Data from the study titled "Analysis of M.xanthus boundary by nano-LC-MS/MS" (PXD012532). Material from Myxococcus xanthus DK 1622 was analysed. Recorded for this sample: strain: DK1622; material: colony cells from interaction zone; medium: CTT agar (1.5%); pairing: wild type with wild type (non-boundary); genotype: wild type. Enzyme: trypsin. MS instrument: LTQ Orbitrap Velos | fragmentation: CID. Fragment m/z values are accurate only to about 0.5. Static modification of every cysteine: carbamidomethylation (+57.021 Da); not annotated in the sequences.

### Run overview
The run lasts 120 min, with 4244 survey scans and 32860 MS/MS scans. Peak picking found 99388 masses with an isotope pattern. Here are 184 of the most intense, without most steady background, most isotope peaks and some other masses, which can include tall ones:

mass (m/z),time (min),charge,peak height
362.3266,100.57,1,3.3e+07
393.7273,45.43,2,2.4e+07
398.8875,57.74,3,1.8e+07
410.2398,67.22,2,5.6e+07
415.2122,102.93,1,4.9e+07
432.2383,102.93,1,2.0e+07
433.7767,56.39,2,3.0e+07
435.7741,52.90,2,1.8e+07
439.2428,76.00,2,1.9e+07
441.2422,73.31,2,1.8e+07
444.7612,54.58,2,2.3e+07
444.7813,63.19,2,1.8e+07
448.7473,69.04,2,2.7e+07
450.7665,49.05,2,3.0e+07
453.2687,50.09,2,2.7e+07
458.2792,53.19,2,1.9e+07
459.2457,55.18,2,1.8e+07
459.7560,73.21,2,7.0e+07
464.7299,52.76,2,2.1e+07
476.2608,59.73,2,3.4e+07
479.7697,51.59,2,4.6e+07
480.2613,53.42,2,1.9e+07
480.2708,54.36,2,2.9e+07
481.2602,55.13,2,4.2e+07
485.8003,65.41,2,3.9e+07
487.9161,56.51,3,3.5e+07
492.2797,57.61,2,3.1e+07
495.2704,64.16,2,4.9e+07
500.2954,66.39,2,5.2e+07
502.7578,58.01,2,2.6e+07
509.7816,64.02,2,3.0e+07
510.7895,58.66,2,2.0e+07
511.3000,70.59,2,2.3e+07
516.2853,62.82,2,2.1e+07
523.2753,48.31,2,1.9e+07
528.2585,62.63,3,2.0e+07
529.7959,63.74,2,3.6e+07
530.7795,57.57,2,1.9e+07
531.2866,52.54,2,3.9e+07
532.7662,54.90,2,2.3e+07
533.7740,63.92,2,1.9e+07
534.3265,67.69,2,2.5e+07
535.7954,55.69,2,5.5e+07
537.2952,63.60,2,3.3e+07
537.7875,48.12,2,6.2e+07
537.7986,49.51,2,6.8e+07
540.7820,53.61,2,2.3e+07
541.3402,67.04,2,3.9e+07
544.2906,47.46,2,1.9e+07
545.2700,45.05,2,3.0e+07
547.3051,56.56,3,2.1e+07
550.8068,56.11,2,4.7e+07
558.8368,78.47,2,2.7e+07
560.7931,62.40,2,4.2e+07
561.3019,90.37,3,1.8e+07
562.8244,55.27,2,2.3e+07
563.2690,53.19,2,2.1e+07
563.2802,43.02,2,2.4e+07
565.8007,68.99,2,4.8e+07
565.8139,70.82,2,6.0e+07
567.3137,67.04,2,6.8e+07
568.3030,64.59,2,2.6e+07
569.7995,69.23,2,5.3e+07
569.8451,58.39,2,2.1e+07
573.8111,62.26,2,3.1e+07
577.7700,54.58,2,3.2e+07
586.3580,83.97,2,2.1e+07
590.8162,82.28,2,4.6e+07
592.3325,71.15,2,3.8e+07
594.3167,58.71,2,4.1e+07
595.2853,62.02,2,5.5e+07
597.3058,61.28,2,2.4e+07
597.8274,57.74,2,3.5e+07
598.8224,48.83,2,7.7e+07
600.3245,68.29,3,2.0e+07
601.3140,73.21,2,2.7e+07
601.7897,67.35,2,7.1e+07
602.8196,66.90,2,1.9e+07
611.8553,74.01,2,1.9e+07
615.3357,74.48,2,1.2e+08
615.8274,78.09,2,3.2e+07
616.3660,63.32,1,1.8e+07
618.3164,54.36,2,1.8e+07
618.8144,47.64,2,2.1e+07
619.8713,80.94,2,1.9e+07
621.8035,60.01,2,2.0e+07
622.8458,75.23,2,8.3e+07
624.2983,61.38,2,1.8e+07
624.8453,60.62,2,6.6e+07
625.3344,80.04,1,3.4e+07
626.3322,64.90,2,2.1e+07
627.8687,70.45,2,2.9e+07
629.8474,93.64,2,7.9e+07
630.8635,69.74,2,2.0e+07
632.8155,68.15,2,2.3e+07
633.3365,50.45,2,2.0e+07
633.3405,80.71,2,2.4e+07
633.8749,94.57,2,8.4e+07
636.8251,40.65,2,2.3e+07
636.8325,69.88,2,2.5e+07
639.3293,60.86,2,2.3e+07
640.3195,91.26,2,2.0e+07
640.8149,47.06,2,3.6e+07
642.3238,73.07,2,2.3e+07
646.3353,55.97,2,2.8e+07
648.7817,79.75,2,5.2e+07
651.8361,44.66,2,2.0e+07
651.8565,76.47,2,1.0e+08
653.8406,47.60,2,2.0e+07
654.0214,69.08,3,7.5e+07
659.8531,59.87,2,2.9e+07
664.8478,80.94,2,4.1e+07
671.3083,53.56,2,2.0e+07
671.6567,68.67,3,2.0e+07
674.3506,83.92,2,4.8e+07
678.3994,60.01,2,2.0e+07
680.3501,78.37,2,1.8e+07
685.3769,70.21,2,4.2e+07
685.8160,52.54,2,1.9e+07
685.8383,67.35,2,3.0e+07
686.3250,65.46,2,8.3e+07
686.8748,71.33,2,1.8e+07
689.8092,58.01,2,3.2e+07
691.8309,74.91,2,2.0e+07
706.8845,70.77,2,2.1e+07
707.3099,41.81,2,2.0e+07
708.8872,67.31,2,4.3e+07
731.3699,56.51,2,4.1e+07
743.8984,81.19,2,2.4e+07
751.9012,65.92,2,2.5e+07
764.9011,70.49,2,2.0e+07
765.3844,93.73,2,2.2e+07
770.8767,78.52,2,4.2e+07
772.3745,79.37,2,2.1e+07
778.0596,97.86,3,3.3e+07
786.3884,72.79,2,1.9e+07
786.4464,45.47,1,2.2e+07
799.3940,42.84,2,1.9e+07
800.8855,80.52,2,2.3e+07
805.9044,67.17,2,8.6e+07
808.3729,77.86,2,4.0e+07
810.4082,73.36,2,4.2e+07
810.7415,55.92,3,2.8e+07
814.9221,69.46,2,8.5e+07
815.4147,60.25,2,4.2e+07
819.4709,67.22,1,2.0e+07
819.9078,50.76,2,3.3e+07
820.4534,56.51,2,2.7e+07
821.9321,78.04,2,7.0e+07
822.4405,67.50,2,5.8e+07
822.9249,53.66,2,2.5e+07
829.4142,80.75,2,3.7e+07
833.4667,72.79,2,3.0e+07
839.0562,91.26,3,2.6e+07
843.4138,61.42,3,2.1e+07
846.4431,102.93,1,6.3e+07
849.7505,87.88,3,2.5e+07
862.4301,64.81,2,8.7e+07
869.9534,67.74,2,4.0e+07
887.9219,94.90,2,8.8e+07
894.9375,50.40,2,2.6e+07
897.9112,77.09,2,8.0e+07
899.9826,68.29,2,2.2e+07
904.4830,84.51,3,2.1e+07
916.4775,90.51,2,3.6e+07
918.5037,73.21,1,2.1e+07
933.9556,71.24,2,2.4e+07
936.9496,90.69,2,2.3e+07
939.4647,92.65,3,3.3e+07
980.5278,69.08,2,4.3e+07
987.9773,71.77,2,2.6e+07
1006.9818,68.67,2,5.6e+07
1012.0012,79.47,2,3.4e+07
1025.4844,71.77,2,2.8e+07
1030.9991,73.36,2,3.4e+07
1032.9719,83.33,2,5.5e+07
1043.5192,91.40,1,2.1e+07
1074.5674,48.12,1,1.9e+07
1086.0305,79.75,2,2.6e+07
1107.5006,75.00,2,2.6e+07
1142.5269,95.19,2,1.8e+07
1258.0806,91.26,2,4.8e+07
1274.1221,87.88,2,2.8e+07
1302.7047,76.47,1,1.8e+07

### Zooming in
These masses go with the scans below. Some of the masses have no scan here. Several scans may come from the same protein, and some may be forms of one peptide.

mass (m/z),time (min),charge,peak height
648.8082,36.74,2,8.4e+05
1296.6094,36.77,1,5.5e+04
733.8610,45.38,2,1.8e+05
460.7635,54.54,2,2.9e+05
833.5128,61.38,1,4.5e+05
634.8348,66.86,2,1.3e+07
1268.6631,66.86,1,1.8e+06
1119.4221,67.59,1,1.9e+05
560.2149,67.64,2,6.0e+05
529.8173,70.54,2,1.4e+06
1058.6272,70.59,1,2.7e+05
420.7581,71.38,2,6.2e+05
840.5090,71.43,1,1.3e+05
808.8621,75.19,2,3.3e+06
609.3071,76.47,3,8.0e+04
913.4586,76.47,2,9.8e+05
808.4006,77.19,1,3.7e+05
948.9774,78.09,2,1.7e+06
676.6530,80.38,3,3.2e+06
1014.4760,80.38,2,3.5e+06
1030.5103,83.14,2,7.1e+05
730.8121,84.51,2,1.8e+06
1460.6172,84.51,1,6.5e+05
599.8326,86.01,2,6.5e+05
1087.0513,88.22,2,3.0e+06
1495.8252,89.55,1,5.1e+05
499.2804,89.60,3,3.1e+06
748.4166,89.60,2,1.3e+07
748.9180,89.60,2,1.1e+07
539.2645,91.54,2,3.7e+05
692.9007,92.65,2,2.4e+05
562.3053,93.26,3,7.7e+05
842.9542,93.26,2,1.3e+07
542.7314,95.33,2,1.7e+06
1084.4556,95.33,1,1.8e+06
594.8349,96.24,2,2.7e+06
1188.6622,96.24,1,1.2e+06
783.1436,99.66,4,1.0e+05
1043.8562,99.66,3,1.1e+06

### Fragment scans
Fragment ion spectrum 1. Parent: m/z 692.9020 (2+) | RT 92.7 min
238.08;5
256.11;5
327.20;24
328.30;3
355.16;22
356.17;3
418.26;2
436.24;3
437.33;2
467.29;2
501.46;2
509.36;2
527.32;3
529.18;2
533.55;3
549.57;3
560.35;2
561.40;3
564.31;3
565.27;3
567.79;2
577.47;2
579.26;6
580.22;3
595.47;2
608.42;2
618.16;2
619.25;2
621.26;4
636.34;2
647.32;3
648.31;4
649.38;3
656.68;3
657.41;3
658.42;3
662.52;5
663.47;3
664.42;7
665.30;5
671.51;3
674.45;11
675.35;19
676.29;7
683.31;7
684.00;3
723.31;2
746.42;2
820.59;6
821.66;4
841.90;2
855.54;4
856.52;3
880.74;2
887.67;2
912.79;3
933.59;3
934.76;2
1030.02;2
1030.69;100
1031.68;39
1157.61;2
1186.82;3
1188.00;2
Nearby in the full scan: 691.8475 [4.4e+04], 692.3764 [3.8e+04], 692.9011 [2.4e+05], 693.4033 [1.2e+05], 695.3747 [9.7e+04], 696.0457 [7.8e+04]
Best candidate: PTGVPISALIFGGR
Estimated probability: 98%
Protein: Phosphoenolpyruvate carboxykinase [GTP] (pckG, Q1DCV2)
Peak identities: 327.20 = a4, 355.16 = b4, 356.17 = b4 M+1, 418.26 = y4-H2O, 436.24 = y4, 662.52 = y6, 820.59 = y8, 821.66 = y8 M+1, 933.59 = y9, 1030.69 = y10, 1031.68 = y10 M+1, 1186.82 = y12, 1188.00 = y12 M+1

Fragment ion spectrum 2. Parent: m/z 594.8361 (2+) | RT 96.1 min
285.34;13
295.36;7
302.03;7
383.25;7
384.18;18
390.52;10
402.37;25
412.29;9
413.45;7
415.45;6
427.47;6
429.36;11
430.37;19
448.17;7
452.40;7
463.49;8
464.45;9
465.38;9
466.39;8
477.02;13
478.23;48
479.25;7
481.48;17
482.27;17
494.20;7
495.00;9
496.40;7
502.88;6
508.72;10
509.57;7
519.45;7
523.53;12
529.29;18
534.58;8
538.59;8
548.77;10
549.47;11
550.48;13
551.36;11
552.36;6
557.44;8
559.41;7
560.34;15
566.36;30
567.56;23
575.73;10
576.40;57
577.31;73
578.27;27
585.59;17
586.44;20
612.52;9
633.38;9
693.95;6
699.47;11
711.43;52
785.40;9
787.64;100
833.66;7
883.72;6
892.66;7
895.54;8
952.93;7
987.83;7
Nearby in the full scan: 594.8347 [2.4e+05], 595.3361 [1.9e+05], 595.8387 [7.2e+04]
Best candidate: SNTVPLVLQAF
Estimated probability: 95%
Protein: Phosphoenolpyruvate carboxykinase [GTP] (pckG, Q1DCV2)
Peak identities: 384.18 = b4-H2O, 402.37 = b4, 478.23 = y4, 479.25 = y4 M+1, 482.27 = b5-NH3, 559.41 = y5-H2O, 560.34 = y5-NH3, 577.31 = y5, 578.27 = y5 M+1, 612.52 = b6, 711.43 = b7, 787.64 = y7

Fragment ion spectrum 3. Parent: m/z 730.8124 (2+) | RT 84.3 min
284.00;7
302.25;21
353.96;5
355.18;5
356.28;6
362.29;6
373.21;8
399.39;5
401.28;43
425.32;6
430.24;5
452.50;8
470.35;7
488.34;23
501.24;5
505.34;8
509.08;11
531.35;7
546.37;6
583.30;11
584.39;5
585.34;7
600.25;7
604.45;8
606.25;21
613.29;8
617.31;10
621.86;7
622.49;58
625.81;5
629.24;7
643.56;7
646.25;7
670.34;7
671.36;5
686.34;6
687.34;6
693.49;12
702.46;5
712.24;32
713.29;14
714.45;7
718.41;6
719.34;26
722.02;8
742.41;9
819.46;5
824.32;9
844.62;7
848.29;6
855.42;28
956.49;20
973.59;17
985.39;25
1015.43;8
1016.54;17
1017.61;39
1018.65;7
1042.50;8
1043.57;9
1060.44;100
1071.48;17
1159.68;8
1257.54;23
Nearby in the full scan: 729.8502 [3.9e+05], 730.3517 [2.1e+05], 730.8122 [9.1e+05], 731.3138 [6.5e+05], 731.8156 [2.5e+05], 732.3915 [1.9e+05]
Best candidate: DGEVPDELTDWQG
Estimated probability: 99%
Protein: Phosphoenolpyruvate carboxykinase [GTP] (pckG, Q1DCV2)
Peak identities: 302.25 = b3, 373.21 = a4 or y3-NH3, 401.28 = b4, 470.35 = a5, 505.34 = y4, 585.34 = a6, 606.25 = y5, 613.29 = b6, 719.34 = y6, 722.02 = parent-H2O++, 742.41 = b7, 855.42 = b8, 956.49 = b9, 1042.50 = y9-H2O, 1060.44 = y9, 1071.48 = b10, 1159.68 = y10, 1257.54 = b11

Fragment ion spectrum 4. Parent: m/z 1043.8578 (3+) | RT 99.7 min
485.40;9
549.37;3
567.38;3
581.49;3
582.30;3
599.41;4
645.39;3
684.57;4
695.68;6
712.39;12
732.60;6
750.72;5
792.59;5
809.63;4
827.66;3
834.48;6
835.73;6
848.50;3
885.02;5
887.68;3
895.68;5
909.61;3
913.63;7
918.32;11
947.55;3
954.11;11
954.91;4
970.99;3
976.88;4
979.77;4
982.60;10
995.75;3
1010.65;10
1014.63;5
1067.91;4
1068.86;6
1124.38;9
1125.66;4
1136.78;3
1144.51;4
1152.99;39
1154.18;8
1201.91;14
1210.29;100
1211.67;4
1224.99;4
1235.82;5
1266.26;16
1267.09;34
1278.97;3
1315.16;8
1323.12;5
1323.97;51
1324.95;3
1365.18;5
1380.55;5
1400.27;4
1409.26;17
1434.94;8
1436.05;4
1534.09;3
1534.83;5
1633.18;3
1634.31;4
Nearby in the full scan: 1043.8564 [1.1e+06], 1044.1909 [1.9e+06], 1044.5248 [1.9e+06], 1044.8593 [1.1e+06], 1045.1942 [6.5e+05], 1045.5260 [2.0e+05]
Best candidate: ADQGLNLNGLDLASDVVAEVTSIKEDEWK
Estimated probability: 90%
Protein: Phosphoenolpyruvate carboxykinase [GTP] (pckG, Q1DCV2)
Peak identities: 485.40 = b5, 599.41 = b6, 712.39 = b7, 834.48 = y6, 848.50 = b17++, 918.32 = y16++, 947.55 = y7, 1067.91 = y19++, 1124.38 = y20++, 1152.99 = y21++, 1266.26 = y23++, 1434.94 = y12, 1436.05 = y12 M+1

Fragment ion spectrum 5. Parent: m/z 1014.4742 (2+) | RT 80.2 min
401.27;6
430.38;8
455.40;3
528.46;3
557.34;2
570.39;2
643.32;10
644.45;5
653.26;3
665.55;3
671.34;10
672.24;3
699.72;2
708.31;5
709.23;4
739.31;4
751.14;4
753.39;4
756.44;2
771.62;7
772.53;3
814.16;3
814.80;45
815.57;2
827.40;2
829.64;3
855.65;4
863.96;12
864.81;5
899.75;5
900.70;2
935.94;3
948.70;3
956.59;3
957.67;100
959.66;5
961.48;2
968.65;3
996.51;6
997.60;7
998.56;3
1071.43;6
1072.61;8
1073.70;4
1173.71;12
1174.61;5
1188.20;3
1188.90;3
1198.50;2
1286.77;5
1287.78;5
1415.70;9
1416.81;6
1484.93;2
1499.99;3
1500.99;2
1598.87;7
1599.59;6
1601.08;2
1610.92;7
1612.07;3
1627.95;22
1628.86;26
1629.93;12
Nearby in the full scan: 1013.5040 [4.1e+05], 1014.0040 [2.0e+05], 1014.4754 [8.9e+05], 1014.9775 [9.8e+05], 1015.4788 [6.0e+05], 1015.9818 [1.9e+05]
Compared with scan 3, the neutral mass is about 567.32 Da heavier. The peaks in common include scan 3's b4, b9 and b10. Moved by the same mass: that scan's y4 to 1072.61 (y8 here), y5 to 1173.71 (y9 here), y6 to 1286.77 (y10 here), y9 to 1627.95 (y13 here).
Best candidate: DGEVPDELTDWQGRPWK
Estimated probability: 99%
Protein: Phosphoenolpyruvate carboxykinase [GTP] (pckG, Q1DCV2)
Peak identities: 401.27 = b4, 430.38 = y3, 643.32 = y5, 644.45 = y5 M+1, 771.62 = y6, 772.53 = y6 M+1, 814.80 = y13++, 863.96 = y14++, 956.59 = b9, 957.67 = y7, 1071.43 = b10, 1072.61 = y8, 1073.70 = y8 M+1, 1173.71 = y9, 1174.61 = y9 M+1, 1286.77 = y10, 1287.78 = y10 M+1, 1415.70 = y11, 1416.81 = y11 M+1, 1598.87 = b14, 1610.92 = y13-NH3, 1612.07 = y13-NH3 M+1, 1627.95 = y13, 1628.86 = y13 M+1

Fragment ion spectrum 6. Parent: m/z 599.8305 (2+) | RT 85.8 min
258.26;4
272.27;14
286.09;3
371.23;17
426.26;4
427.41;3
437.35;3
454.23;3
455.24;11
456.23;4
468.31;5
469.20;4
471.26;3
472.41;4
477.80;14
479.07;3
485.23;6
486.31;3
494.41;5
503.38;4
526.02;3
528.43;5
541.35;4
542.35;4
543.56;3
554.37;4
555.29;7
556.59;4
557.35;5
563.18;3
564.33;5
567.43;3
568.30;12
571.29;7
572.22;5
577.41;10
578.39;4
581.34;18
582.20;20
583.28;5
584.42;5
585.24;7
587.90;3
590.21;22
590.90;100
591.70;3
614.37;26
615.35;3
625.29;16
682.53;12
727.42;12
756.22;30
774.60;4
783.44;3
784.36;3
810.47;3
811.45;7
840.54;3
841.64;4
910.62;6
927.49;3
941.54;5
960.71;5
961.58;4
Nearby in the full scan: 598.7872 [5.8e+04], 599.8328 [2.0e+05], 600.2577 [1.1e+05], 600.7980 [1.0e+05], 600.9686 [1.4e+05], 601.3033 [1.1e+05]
Best candidate: QETLLGWVPR
Estimated probability: 99%
Protein: Phosphoenolpyruvate carboxykinase [GTP] (pckG, Q1DCV2)
Peak identities: 258.26 = b2, 272.27 = y2, 371.23 = y3, 454.23 = b4-H2O, 455.24 = b4-NH3, 456.23 = b4-NH3 M+1, 557.35 = y4, 568.30 = b5-NH3, 585.24 = b5, 590.90 = parent-H2O++, 614.37 = y5, 615.35 = y5 M+1, 625.29 = b6-NH3, 727.42 = y6, 810.47 = b7-H2O, 811.45 = b7-NH3, 840.54 = y7, 927.49 = b8, 941.54 = y8

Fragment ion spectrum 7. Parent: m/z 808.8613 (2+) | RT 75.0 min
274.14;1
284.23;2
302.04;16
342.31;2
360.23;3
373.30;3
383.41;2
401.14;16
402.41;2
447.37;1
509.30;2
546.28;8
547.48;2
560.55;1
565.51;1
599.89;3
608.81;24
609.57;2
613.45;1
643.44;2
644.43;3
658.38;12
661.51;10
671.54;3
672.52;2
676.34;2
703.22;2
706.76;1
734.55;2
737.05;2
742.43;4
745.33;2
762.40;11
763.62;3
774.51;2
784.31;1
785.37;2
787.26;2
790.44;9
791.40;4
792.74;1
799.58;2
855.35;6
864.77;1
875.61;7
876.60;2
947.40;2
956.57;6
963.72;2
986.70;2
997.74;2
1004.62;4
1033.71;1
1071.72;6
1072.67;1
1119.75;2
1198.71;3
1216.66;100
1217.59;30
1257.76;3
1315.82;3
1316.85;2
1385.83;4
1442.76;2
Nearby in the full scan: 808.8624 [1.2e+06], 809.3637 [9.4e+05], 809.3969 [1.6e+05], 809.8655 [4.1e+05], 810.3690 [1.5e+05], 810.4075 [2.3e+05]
Compared with scan 3, the neutral mass is about 156.10 Da heavier. Recurring here: scan 3's b3, b4, b7, b8, b9, b10 and b11. Shifted by that mass: scan 3's y4 to 661.51 (y5 here), y5 to 762.40 (y6 here), y6 to 875.61 (y7 here), y9 to 1216.66 (y10 here), y10 to 1315.82 (y11 here).
Best candidate: DGEVPDELTDWQGR
Estimated probability: 99%
Protein: Phosphoenolpyruvate carboxykinase [GTP] (pckG, Q1DCV2)
Peak identities: 302.04 = b3, 360.23 = y3, 373.30 = a4, 401.14 = b4, 546.28 = y4, 547.48 = y4 M+1, 599.89 = y10-H2O++, 608.81 = y10++, 643.44 = y5-H2O, 644.43 = y5-NH3, 658.38 = y11++, 661.51 = y5, 742.43 = b7, 762.40 = y6, 855.35 = b8, 875.61 = y7, 876.60 = y7 M+1, 956.57 = b9, 1004.62 = y8, 1071.72 = b10, 1072.67 = b10 M+1, 1198.71 = y10-H2O, 1216.66 = y10, 1217.59 = y10 M+1, 1257.76 = b11, 1315.82 = y11, 1316.85 = y11 M+1, 1385.83 = b12

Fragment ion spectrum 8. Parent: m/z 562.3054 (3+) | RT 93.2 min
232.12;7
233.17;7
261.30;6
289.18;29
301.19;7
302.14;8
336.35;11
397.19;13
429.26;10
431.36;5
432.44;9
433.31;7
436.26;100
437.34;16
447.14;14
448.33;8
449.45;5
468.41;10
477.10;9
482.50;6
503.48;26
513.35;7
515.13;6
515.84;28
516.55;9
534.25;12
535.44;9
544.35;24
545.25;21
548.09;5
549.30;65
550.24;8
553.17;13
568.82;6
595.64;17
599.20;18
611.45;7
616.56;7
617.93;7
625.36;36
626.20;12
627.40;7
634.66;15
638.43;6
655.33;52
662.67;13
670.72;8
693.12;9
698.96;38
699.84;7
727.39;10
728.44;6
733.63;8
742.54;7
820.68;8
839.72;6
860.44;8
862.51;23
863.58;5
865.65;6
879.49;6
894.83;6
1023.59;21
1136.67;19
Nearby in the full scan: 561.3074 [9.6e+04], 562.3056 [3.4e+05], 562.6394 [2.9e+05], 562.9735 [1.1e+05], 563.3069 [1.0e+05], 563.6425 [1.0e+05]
Best candidate: ANDPTGVPISALIFGGR
Estimated probability: 99%
Protein: Phosphoenolpyruvate carboxykinase [GTP] (pckG, Q1DCV2)
Peak identities: 232.12 = y2, 289.18 = y3, 301.19 = b3, 436.26 = y4, 437.34 = y4 M+1, 477.10 = b10++, 503.48 = b11-H2O++, 515.84 = y10++, 549.30 = y5, 550.24 = y5 M+1, 568.82 = b12++, 616.56 = b13-H2O++, 625.36 = b13++, 655.33 = b7, 693.12 = y14++, 698.96 = b14++, 727.39 = b15++, 1023.59 = b11, 1136.67 = b12

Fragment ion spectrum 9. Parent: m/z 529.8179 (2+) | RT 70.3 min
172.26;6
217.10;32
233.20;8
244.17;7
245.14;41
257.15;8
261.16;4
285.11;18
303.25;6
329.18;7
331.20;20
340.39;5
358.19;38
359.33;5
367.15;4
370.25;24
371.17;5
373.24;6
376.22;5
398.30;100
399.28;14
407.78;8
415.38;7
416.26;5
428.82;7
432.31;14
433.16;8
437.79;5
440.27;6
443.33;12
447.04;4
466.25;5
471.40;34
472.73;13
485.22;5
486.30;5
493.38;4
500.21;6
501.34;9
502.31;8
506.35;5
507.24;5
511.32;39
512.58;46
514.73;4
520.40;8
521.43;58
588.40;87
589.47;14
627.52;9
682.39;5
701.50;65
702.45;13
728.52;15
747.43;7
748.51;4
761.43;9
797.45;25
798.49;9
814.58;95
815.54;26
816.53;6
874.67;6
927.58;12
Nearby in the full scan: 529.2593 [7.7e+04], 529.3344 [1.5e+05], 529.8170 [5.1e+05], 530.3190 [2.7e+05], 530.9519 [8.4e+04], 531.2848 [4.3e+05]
Best candidate: MLILGVTSPK
Estimated probability: 99%
Protein: Phosphoenolpyruvate carboxykinase [GTP] (pckG, Q1DCV2)
Peak identities: 217.10 = a2, 244.17 = y2, 245.14 = b2, 331.20 = y3, 340.39 = b3-H2O, 358.19 = b3, 359.33 = b3 M+1, 407.78 = y8++, 432.31 = y4, 443.33 = a4, 471.40 = b4, 588.40 = y6, 589.47 = y6 M+1, 627.52 = b6, 701.50 = y7, 702.45 = y7 M+1, 728.52 = b7, 797.45 = b8-H2O or y8-NH3, 814.58 = y8, 815.54 = b8, 816.53 = b8 M+1, 927.58 = y9

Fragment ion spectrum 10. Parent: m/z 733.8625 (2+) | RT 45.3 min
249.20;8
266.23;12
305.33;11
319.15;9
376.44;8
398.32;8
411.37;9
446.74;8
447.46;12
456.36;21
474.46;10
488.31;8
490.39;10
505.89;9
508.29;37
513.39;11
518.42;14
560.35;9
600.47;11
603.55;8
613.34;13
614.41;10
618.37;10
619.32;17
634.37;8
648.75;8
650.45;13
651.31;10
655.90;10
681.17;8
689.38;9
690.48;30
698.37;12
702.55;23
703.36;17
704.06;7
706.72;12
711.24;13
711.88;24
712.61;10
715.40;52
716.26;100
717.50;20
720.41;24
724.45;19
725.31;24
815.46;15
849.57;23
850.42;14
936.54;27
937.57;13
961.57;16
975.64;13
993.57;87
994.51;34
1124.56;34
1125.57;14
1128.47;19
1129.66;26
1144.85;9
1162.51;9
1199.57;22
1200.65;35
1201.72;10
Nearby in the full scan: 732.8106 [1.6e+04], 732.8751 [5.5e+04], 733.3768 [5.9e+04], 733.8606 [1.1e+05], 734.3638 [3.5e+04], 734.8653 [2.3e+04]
Best candidate: LGATMGSETTAAATGK
Estimated probability: 99%
Protein: Phosphoenolpyruvate carboxykinase [GTP] (pckG, Q1DCV2)
Peak identities: 305.33 = y3, 376.44 = y4, 447.46 = y5, 456.36 = b5-H2O, 488.31 = y11-H2O++, 513.39 = b6-H2O, 518.42 = y6, 613.34 = y13++, 618.37 = b7, 619.32 = y7, 648.75 = y14++, 720.41 = y8, 849.57 = y9, 850.42 = y9 M+1, 936.54 = y10, 937.57 = y10 M+1, 993.57 = y11, 994.51 = y11 M+1, 1124.56 = y12, 1125.57 = y12 M+1, 1162.51 = b13

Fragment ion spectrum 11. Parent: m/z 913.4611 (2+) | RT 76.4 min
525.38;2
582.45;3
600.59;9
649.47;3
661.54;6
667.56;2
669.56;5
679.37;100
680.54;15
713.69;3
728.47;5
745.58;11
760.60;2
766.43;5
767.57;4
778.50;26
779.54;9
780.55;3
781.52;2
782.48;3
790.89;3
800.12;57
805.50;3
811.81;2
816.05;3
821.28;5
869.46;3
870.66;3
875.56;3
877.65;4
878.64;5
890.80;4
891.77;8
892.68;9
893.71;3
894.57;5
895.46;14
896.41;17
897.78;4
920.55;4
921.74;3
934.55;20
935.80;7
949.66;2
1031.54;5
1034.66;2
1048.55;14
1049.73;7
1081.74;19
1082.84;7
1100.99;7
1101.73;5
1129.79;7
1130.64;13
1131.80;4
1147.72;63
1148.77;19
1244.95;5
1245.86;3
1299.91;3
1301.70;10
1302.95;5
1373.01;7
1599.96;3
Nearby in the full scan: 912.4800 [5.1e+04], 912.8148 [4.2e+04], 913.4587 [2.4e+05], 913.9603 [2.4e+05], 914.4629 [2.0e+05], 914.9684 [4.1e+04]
Best candidate: INPEAGYFGVVPGTNYK
Estimated probability: 99%
Protein: Phosphoenolpyruvate carboxykinase [GTP] (pckG, Q1DCV2)
Peak identities: 661.54 = y6-H2O, 679.37 = y6, 680.54 = y6 M+1, 728.47 = b7-NH3, 745.58 = b7, 760.60 = y7-H2O, 778.50 = y7, 779.54 = y7 M+1, 800.12 = y15++, 875.56 = b8-NH3, 877.65 = y8, 892.68 = b8, 893.71 = b8 M+1, 934.55 = y9, 949.66 = b9, 1031.54 = b10-NH3, 1048.55 = b10, 1049.73 = b10 M+1, 1081.74 = y10, 1082.84 = y10 M+1, 1129.79 = b11-H2O, 1130.64 = b11-NH3, 1131.80 = b11-NH3 M+1, 1147.72 = b11, 1148.77 = b11 M+1, 1301.70 = y12 or b13

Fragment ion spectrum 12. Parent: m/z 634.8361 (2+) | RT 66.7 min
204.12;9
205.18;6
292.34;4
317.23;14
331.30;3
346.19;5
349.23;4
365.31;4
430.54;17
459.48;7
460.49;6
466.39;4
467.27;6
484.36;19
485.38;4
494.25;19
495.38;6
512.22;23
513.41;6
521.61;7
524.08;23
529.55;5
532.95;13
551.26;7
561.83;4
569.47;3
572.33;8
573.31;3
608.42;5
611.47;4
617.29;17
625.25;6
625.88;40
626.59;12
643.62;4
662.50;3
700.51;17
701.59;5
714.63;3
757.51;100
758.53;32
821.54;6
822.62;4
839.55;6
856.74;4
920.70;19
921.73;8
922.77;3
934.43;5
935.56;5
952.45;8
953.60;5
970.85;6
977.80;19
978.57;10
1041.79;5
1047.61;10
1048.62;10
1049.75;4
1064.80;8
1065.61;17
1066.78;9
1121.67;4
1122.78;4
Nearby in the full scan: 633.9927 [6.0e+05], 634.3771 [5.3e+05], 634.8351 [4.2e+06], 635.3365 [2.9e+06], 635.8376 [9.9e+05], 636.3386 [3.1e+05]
Best candidate: FGSGYGGNVLLGK
Estimated probability: 99%
Protein: Phosphoenolpyruvate carboxykinase [GTP] (pckG, Q1DCV2)
Peak identities: 204.12 = y2, 292.34 = b3, 317.23 = y3, 331.30 = b4-H2O, 349.23 = b4, 430.54 = y4, 484.36 = a5, 494.25 = b5-H2O, 495.38 = b5-H2O M+1, 512.22 = b5, 513.41 = b5 M+1, 524.08 = y11-H2O++, 529.55 = y5, 532.95 = y11++, 551.26 = b6-H2O, 569.47 = b6, 608.42 = b7-H2O, 625.88 = parent-H2O++, 643.62 = y6, 700.51 = y7, 701.59 = y7 M+1, 757.51 = y8, 758.53 = y8 M+1, 821.54 = b9-H2O, 822.62 = b9-H2O M+1, 839.55 = b9, 920.70 = y9, 921.73 = y9 M+1, 934.43 = b10-H2O, 952.45 = b10, 953.60 = b10 M+1, 977.80 = y10, 1047.61 = b11-H2O or y11-NH3, 1064.80 = y11, 1065.61 = b11, 1066.78 = b11 M+1, 1121.67 = y12

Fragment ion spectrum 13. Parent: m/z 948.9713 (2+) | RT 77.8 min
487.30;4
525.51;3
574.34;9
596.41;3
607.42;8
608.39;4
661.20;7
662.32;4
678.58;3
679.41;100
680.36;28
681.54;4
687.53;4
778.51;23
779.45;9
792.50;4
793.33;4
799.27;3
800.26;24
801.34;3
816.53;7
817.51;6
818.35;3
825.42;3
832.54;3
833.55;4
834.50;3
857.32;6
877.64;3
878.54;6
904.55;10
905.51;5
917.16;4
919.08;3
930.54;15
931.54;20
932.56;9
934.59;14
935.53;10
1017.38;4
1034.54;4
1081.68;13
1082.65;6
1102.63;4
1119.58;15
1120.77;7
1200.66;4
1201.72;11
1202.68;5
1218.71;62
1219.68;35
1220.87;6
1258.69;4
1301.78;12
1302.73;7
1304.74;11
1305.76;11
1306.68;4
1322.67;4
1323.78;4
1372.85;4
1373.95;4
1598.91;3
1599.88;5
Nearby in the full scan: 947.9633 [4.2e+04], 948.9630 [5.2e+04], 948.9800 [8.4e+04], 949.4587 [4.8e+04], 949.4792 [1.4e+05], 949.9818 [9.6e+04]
Against scan 11, the neutral mass is about 71.02 Da heavier. The peaks in common include scan 11's y6, y7, y8, y9, y10 and y15++. Moved by the same mass: that scan's b7 to 816.53 (b8 here), b10 to 1119.58 (b11 here), b11 to 1218.71 (b12 here).
Best candidate: AINPEAGYFGVVPGTNYK
Estimated probability: 99%
Protein: Phosphoenolpyruvate carboxykinase [GTP] (pckG, Q1DCV2)
Peak identities: 596.41 = b6, 679.41 = y6, 680.36 = y6 M+1, 778.51 = y7, 779.45 = y7 M+1, 800.26 = y15++, 816.53 = b8, 877.64 = y8, 904.55 = y17-H2O++, 934.59 = y9, 935.53 = y9 M+1, 1081.68 = y10, 1082.65 = y10 M+1, 1102.63 = b11-NH3, 1119.58 = b11, 1120.77 = b11 M+1, 1200.66 = b12-H2O, 1201.72 = b12-NH3, 1202.68 = b12-NH3 M+1, 1218.71 = b12, 1219.68 = b12 M+1, 1301.78 = y12, 1302.73 = y12 M+1, 1598.91 = y15

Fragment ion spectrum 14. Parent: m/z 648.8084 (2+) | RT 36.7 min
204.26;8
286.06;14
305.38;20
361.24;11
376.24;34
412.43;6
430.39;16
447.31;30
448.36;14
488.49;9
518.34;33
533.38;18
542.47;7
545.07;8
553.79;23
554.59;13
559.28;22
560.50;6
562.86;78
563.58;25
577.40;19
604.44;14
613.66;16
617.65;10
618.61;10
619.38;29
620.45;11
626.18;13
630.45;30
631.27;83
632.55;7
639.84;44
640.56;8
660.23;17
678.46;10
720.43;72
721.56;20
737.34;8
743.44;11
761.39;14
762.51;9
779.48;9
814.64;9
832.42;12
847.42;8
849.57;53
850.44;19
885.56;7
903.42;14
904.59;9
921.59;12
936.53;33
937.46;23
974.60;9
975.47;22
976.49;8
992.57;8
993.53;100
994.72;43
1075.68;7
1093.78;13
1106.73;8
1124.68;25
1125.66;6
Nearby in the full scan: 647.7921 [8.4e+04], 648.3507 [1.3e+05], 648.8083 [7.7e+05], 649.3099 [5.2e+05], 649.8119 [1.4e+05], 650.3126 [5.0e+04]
Against scan 10, this peptide measures about 170.11 Da lighter. The peaks in common include that scan's y5, y6, y7, y8, y9, y10, y11 and y12. Moved by the same mass: that scan's b13 to 992.57 (b11 here).
Best candidate: ATMGSETTAAATGK
Estimated probability: 99%
Protein: Phosphoenolpyruvate carboxykinase [GTP] (pckG, Q1DCV2)
Peak identities: 204.26 = y2, 305.38 = y3, 361.24 = b4, 376.24 = y4, 447.31 = y5, 518.34 = y6, 559.28 = b6-H2O, 562.86 = y12++, 577.40 = b6, 619.38 = y7, 620.45 = y7 M+1, 639.84 = parent-H2O++, 660.23 = b7-H2O, 678.46 = b7, 720.43 = y8, 721.56 = y8 M+1, 761.39 = b8-H2O, 762.51 = b8-H2O M+1, 779.48 = b8, 832.42 = b9-H2O or y9-NH3, 849.57 = y9, 903.42 = b10-H2O, 904.59 = b10-H2O M+1, 921.59 = b10, 936.53 = y10, 937.46 = y10 M+1, 992.57 = b11, 993.53 = y11, 994.72 = y11 M+1, 1075.68 = b12-H2O, 1124.68 = y12, 1125.66 = y12 M+1

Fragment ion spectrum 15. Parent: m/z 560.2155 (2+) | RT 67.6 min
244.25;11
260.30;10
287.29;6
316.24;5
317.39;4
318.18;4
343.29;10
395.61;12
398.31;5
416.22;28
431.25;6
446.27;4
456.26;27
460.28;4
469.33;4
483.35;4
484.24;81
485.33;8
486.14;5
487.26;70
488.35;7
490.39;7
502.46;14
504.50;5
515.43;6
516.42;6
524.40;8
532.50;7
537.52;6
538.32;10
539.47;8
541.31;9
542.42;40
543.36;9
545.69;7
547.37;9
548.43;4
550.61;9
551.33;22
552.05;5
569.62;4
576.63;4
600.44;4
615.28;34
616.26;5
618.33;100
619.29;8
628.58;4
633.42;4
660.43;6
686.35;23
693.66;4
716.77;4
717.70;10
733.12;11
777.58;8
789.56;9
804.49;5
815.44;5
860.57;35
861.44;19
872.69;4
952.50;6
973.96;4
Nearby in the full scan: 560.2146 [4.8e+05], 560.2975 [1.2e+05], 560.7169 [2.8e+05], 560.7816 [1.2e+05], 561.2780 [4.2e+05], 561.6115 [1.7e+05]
Best candidate: EEGWMAEHM
Estimated probability: 99%
Protein: Phosphoenolpyruvate carboxykinase [GTP] (pckG, Q1DCV2)
Peak identities: 244.25 = y4++, 287.29 = y2, 316.24 = b3, 398.31 = y3-H2O, 416.22 = y3, 431.25 = y7++, 469.33 = y4-H2O, 484.24 = b4-H2O, 485.33 = b4-H2O M+1, 487.26 = y4, 488.35 = y4 M+1, 551.33 = parent-H2O++, 615.28 = b5-H2O, 616.26 = b5-H2O M+1, 618.33 = y5, 619.29 = y5 M+1, 633.42 = b5, 686.35 = b6-H2O, 804.49 = y6, 815.44 = b7-H2O, 861.44 = y7, 952.50 = b8-H2O

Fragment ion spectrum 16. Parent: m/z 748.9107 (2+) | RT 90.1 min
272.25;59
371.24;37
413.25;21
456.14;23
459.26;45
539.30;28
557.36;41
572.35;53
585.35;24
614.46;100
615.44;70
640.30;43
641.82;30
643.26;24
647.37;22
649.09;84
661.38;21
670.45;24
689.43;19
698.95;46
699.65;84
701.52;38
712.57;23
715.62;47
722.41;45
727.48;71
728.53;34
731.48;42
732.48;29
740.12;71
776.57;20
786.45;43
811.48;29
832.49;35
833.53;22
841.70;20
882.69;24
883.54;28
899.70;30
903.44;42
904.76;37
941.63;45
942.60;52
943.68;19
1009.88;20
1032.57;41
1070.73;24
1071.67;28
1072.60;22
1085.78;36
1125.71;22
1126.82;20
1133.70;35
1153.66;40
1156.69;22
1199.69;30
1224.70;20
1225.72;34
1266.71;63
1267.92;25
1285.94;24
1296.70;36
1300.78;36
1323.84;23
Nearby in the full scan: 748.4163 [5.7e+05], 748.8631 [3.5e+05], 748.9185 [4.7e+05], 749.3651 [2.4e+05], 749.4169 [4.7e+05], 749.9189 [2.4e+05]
Compared with scan 6, the neutral mass is about 298.16 Da heavier. Shared peaks include scan 6's y2, y3, y4, y5, y6 and y8. Moved by the same mass: that scan's b5 to 883.54 (b8 here), b8 to 1225.72 (b11 here).
Best candidate: VPTQ(+0.98)ETLLGWVPR
Estimated probability: 95%
Protein: Phosphoenolpyruvate carboxykinase [GTP] (pckG, Q1DCV2)
Peak identities: 272.25 = y2, 371.24 = y3, 539.30 = b5-NH3, 557.36 = y4, 614.46 = y5, 699.65 = y12++, 727.48 = y6, 728.53 = y6 M+1, 740.12 = parent-H2O++, 883.54 = b8, 941.63 = y8, 1070.73 = y9, 1199.69 = y10, 1225.72 = b11, 1300.78 = y11

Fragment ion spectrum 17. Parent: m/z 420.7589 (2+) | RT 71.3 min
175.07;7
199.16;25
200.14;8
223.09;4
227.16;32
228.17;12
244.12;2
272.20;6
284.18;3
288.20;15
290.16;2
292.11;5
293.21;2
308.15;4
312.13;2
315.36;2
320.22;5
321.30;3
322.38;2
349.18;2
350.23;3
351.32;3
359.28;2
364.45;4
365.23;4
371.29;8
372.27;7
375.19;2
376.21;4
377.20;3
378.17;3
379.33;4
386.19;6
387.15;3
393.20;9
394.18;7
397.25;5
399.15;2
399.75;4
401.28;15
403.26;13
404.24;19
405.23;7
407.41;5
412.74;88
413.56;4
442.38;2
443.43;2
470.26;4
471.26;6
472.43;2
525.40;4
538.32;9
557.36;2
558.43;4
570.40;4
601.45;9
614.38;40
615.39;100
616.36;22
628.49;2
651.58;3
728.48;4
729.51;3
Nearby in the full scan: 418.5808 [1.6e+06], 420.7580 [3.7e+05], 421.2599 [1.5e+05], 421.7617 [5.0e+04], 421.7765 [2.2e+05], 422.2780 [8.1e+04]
Against scan 6, this peptide measures about 358.14 Da lighter. The peaks in common include scan 6's y2, y3, y4 and y5. Moved by the same mass: scan 6's b5 to 227.16 (b2 here).
Best candidate: LLGWVPR
Estimated probability: 98%
Protein: Phosphoenolpyruvate carboxykinase [GTP] (pckG, Q1DCV2)
Peak identities: 175.07 = y1, 199.16 = a2, 227.16 = b2, 272.20 = y2, 284.18 = b3, 371.29 = y3, 412.74 = parent-NH3++, 470.26 = b4, 557.36 = y4, 614.38 = y5

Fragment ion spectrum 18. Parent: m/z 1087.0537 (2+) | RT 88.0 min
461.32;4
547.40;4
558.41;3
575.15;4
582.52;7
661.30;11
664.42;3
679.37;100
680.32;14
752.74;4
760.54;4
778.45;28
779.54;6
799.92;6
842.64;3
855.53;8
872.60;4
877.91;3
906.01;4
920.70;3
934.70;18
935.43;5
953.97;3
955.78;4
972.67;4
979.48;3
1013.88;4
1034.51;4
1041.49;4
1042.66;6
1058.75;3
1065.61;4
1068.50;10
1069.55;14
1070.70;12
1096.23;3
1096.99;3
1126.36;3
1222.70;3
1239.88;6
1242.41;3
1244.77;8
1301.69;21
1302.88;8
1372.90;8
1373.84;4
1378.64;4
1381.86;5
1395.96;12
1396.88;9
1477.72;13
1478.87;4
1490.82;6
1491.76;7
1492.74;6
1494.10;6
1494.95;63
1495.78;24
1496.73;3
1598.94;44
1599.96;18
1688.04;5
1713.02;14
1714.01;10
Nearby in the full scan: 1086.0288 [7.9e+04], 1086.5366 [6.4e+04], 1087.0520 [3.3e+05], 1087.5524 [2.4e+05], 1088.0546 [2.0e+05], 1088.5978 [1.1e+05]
Relative to scan 13, this peptide measures about 276.16 Da heavier. The peaks in common include scan 13's y6, y7, y9, y12 and y15. Moved by the same mass: that scan's b6 to 872.60 (b8 here), b11 to 1395.96 (b13 here), b12 to 1494.95 (b14 here).
Best candidate: LYAINPEAGYFGVVPGTNYK
Estimated probability: 99%
Protein: Phosphoenolpyruvate carboxykinase [GTP] (pckG, Q1DCV2)
Peak identities: 461.32 = b4, 547.40 = a5, 558.41 = b5-NH3, 582.52 = y5, 679.37 = y6, 680.32 = y6 M+1, 760.54 = y7-H2O, 778.45 = y7, 779.54 = y7 M+1, 855.53 = b8-NH3, 872.60 = b8, 934.70 = y9, 1222.70 = b11-NH3, 1239.88 = b11, 1244.77 = y11, 1301.69 = y12, 1302.88 = y12 M+1, 1372.90 = y13, 1373.84 = y13 M+1, 1395.96 = b13, 1396.88 = b13 M+1, 1494.95 = b14, 1495.78 = b14 M+1, 1598.94 = y15, 1599.96 = y15 M+1, 1713.02 = y16, 1714.01 = y16 M+1

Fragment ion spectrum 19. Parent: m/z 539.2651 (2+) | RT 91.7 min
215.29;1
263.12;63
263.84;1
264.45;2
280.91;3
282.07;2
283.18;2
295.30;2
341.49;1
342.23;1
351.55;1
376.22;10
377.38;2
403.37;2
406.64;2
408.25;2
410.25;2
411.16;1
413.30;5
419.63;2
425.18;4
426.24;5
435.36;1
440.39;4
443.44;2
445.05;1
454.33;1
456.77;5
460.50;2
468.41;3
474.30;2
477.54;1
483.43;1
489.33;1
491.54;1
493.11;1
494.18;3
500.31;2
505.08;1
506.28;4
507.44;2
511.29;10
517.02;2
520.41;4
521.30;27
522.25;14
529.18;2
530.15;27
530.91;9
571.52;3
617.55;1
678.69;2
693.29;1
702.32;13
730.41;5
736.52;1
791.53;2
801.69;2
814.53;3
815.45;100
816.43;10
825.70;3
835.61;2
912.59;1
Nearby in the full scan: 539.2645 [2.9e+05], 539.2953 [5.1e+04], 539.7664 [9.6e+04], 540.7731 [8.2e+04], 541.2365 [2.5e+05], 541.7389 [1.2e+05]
Best candidate: RDPMAMLPF
Estimated probability: 98%
Protein: Phosphoenolpyruvate carboxykinase [GTP] (pckG, Q1DCV2)
Peak identities: 263.12 = y2, 376.22 = y3, 377.38 = y3 M+1, 408.25 = b7++, 456.77 = b8++, 500.31 = b4, 530.15 = parent-H2O++, 702.32 = b6, 815.45 = b7, 816.43 = b7 M+1

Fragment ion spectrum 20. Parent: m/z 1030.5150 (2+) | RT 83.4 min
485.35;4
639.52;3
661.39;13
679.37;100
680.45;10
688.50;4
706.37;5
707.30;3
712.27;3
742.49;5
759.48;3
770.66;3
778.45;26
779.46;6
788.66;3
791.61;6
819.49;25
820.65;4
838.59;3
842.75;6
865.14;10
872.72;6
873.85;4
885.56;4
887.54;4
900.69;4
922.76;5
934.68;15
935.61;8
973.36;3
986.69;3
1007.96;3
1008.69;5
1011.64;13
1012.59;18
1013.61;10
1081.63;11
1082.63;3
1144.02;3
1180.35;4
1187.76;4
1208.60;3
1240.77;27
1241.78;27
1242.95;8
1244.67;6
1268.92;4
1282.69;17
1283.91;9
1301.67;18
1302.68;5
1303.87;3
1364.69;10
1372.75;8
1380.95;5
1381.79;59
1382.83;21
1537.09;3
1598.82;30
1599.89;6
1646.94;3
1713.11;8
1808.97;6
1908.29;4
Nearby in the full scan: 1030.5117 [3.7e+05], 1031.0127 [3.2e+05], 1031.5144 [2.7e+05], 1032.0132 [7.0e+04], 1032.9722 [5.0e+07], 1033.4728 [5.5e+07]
Relative to scan 18, this peptide measures about 113.08 Da lighter. The peaks in common include scan 18's y6, y7, y9, y11, y12, y13 and y15. Shifted by that mass: scan 18's b8 to 759.48 (b7 here), b13 to 1282.69 (b12 here), b14 to 1381.79 (b13 here).
Best candidate: YAINPEAGYFGVVPGTNYK
Estimated probability: 99%
Protein: Phosphoenolpyruvate carboxykinase [GTP] (pckG, Q1DCV2)
Peak identities: 661.39 = y6-H2O, 679.37 = y6, 680.45 = y6 M+1, 688.50 = b6, 742.49 = b7-NH3, 759.48 = b7, 778.45 = y7, 779.46 = y7 M+1, 934.68 = y9, 935.61 = y9 M+1, 1081.63 = y10, 1082.63 = y10 M+1, 1244.67 = y11, 1282.69 = b12, 1301.67 = y12, 1302.68 = y12 M+1, 1364.69 = b13-NH3, 1372.75 = y13, 1381.79 = b13, 1382.83 = b13 M+1, 1598.82 = y15, 1599.89 = y15 M+1, 1808.97 = y17-NH3

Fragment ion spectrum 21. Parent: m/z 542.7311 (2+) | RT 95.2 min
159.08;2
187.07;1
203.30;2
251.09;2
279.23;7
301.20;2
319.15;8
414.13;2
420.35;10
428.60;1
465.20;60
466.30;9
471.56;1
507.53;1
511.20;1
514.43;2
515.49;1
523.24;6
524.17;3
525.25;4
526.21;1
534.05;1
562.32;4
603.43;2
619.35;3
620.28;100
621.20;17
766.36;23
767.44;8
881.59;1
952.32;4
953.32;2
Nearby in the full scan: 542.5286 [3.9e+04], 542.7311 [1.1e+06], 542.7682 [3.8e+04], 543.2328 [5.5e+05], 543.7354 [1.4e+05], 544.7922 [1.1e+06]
Best candidate: FMWPGFGEN
Estimated probability: 99%
Protein: Phosphoenolpyruvate carboxykinase [GTP] (pckG, Q1DCV2)
Peak identities: 159.08 = imm. W, 251.09 = a2, 279.23 = b2, 319.15 = y3, 465.20 = b3, 523.24 = y5, 524.17 = y5 M+1, 562.32 = b4, 619.35 = b5, 620.28 = y6, 621.20 = y6 M+1, 766.36 = b6, 767.44 = b6 M+1, 952.32 = b8, 953.32 = b8 M+1

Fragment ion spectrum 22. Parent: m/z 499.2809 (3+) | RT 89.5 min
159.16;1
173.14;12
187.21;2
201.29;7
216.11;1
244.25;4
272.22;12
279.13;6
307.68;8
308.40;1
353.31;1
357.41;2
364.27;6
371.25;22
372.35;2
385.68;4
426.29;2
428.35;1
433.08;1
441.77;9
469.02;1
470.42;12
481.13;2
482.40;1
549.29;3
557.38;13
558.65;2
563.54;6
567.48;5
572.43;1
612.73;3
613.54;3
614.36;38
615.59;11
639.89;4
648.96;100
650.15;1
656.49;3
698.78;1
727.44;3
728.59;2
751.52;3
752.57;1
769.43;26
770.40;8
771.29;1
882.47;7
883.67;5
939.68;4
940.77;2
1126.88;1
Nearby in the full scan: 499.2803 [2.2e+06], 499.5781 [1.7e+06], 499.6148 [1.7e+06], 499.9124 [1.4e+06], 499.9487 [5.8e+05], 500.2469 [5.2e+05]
Against scan 16, this peptide measures about 0.99 Da lighter. Shared peaks include that scan's y2, y3, y4, y5 and y6.
Best candidate: VPTQETLLGWVPR
Estimated probability: 99%
Protein: Phosphoenolpyruvate carboxykinase [GTP] (pckG, Q1DCV2)
Peak identities: 272.22 = y2, 279.13 = y4++, 307.68 = y5++, 364.27 = y6++, 371.25 = y3, 372.35 = y3 M+1, 385.68 = b7++, 426.29 = b4, 441.77 = b8++, 470.42 = b9++, 557.38 = y4, 563.54 = b10++, 614.36 = y5, 656.49 = b6, 727.44 = y6, 769.43 = b7, 770.40 = b7 M+1, 882.47 = b8, 939.68 = b9, 940.77 = b9 M+1

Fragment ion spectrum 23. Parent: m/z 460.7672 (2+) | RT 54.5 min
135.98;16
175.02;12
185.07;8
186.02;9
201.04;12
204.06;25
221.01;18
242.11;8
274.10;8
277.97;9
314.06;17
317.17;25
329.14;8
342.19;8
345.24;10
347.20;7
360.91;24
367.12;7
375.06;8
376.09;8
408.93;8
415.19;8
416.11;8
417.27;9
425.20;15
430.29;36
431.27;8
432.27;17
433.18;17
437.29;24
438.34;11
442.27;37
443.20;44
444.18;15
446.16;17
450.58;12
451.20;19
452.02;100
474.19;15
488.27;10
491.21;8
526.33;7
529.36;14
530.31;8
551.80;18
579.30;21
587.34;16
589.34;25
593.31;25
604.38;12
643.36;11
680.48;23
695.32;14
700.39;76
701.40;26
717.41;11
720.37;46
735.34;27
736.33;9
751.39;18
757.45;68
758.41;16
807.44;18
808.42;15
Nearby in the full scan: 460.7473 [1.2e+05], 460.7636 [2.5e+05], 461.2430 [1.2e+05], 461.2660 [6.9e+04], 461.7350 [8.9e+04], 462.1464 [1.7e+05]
Against scan 12, the neutral mass is about 348.14 Da lighter. The peaks in common include that scan's y2, y3, y4, y5, y6, y7 and y8. Moved by the same mass: that scan's b6 to 221.01 (b2 here), b9 to 491.21 (b5 here), b11 to 717.41 (b7 here).
Best candidate: YGGNVLLGK
Estimated probability: 99%
Protein: Phosphoenolpyruvate carboxykinase [GTP] (pckG, Q1DCV2)
Peak identities: 204.06 = y2, 221.01 = b2, 277.97 = b3, 317.17 = y3, 375.06 = b4-NH3, 430.29 = y4, 431.27 = y4 M+1, 452.02 = parent-H2O++, 474.19 = b5-NH3, 491.21 = b5, 529.36 = y5, 643.36 = y6, 700.39 = y7, 701.40 = y7 M+1, 717.41 = b7, 757.45 = y8, 758.41 = y8 M+1

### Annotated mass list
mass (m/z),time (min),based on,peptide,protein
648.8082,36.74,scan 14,ATMGSETTAAATGK,pckG
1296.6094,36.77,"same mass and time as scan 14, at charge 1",ATMGSETTAAATGK,pckG
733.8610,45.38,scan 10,LGATMGSETTAAATGK,pckG
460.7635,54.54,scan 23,YGGNVLLGK,pckG
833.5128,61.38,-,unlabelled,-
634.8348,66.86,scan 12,FGSGYGGNVLLGK,pckG
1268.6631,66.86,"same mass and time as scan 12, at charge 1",FGSGYGGNVLLGK,pckG
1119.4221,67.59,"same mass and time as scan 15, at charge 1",EEGWMAEHM,pckG
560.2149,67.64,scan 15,EEGWMAEHM,pckG
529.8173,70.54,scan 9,MLILGVTSPK,pckG
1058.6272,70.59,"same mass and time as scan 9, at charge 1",MLILGVTSPK,pckG
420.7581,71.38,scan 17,LLGWVPR,pckG
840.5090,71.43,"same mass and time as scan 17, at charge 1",LLGWVPR,pckG
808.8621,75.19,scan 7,DGEVPDELTDWQGR,pckG
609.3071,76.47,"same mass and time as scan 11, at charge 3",INPEAGYFGVVPGTNYK,pckG
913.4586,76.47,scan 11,INPEAGYFGVVPGTNYK,pckG
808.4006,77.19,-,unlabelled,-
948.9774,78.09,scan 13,AINPEAGYFGVVPGTNYK,pckG
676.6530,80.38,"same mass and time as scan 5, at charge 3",DGEVPDELTDWQGRPWK,pckG
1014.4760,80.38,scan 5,DGEVPDELTDWQGRPWK,pckG
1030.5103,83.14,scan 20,YAINPEAGYFGVVPGTNYK,pckG
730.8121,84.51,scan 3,DGEVPDELTDWQG,pckG
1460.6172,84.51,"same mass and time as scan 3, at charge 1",DGEVPDELTDWQG,pckG
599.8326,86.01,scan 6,QETLLGWVPR,pckG
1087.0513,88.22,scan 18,LYAINPEAGYFGVVPGTNYK,pckG
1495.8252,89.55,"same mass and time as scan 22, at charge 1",VPTQETLLGWVPR,pckG
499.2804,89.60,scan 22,VPTQETLLGWVPR,pckG
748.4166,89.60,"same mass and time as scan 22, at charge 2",VPTQETLLGWVPR,pckG
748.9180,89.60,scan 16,VPTQ(+0.98)ETLLGWVPR,pckG
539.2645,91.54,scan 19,RDPMAMLPF,pckG
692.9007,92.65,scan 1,PTGVPISALIFGGR,pckG
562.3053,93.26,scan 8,ANDPTGVPISALIFGGR,pckG
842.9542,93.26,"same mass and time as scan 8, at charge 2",ANDPTGVPISALIFGGR,pckG
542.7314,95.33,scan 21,FMWPGFGEN,pckG
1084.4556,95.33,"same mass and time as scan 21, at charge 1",FMWPGFGEN,pckG
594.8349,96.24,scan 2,SNTVPLVLQAF,pckG
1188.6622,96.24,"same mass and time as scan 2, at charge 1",SNTVPLVLQAF,pckG
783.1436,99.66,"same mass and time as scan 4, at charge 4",ADQGLNLNGLDLASDVVAEVTSIKEDEWK,pckG
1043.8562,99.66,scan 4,ADQGLNLNGLDLASDVVAEVTSIKEDEWK,pckG

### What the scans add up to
- Scans 1, 2, 3, 4, 5, 6, 7, 8, 9, 10, 11, 12, 13, 14, 15, 16, 17, 18, 19, 20, 21, 22 and 23: 22 peptides of Phosphoenolpyruvate carboxykinase [GTP] (pckG, Q1DCV2). These scans cover residues 206-218, 232-249, 300-319, 351-367, 395-411, 413-423, 431-446, 452-460, 499-507 and 522-563 of its 597 residues.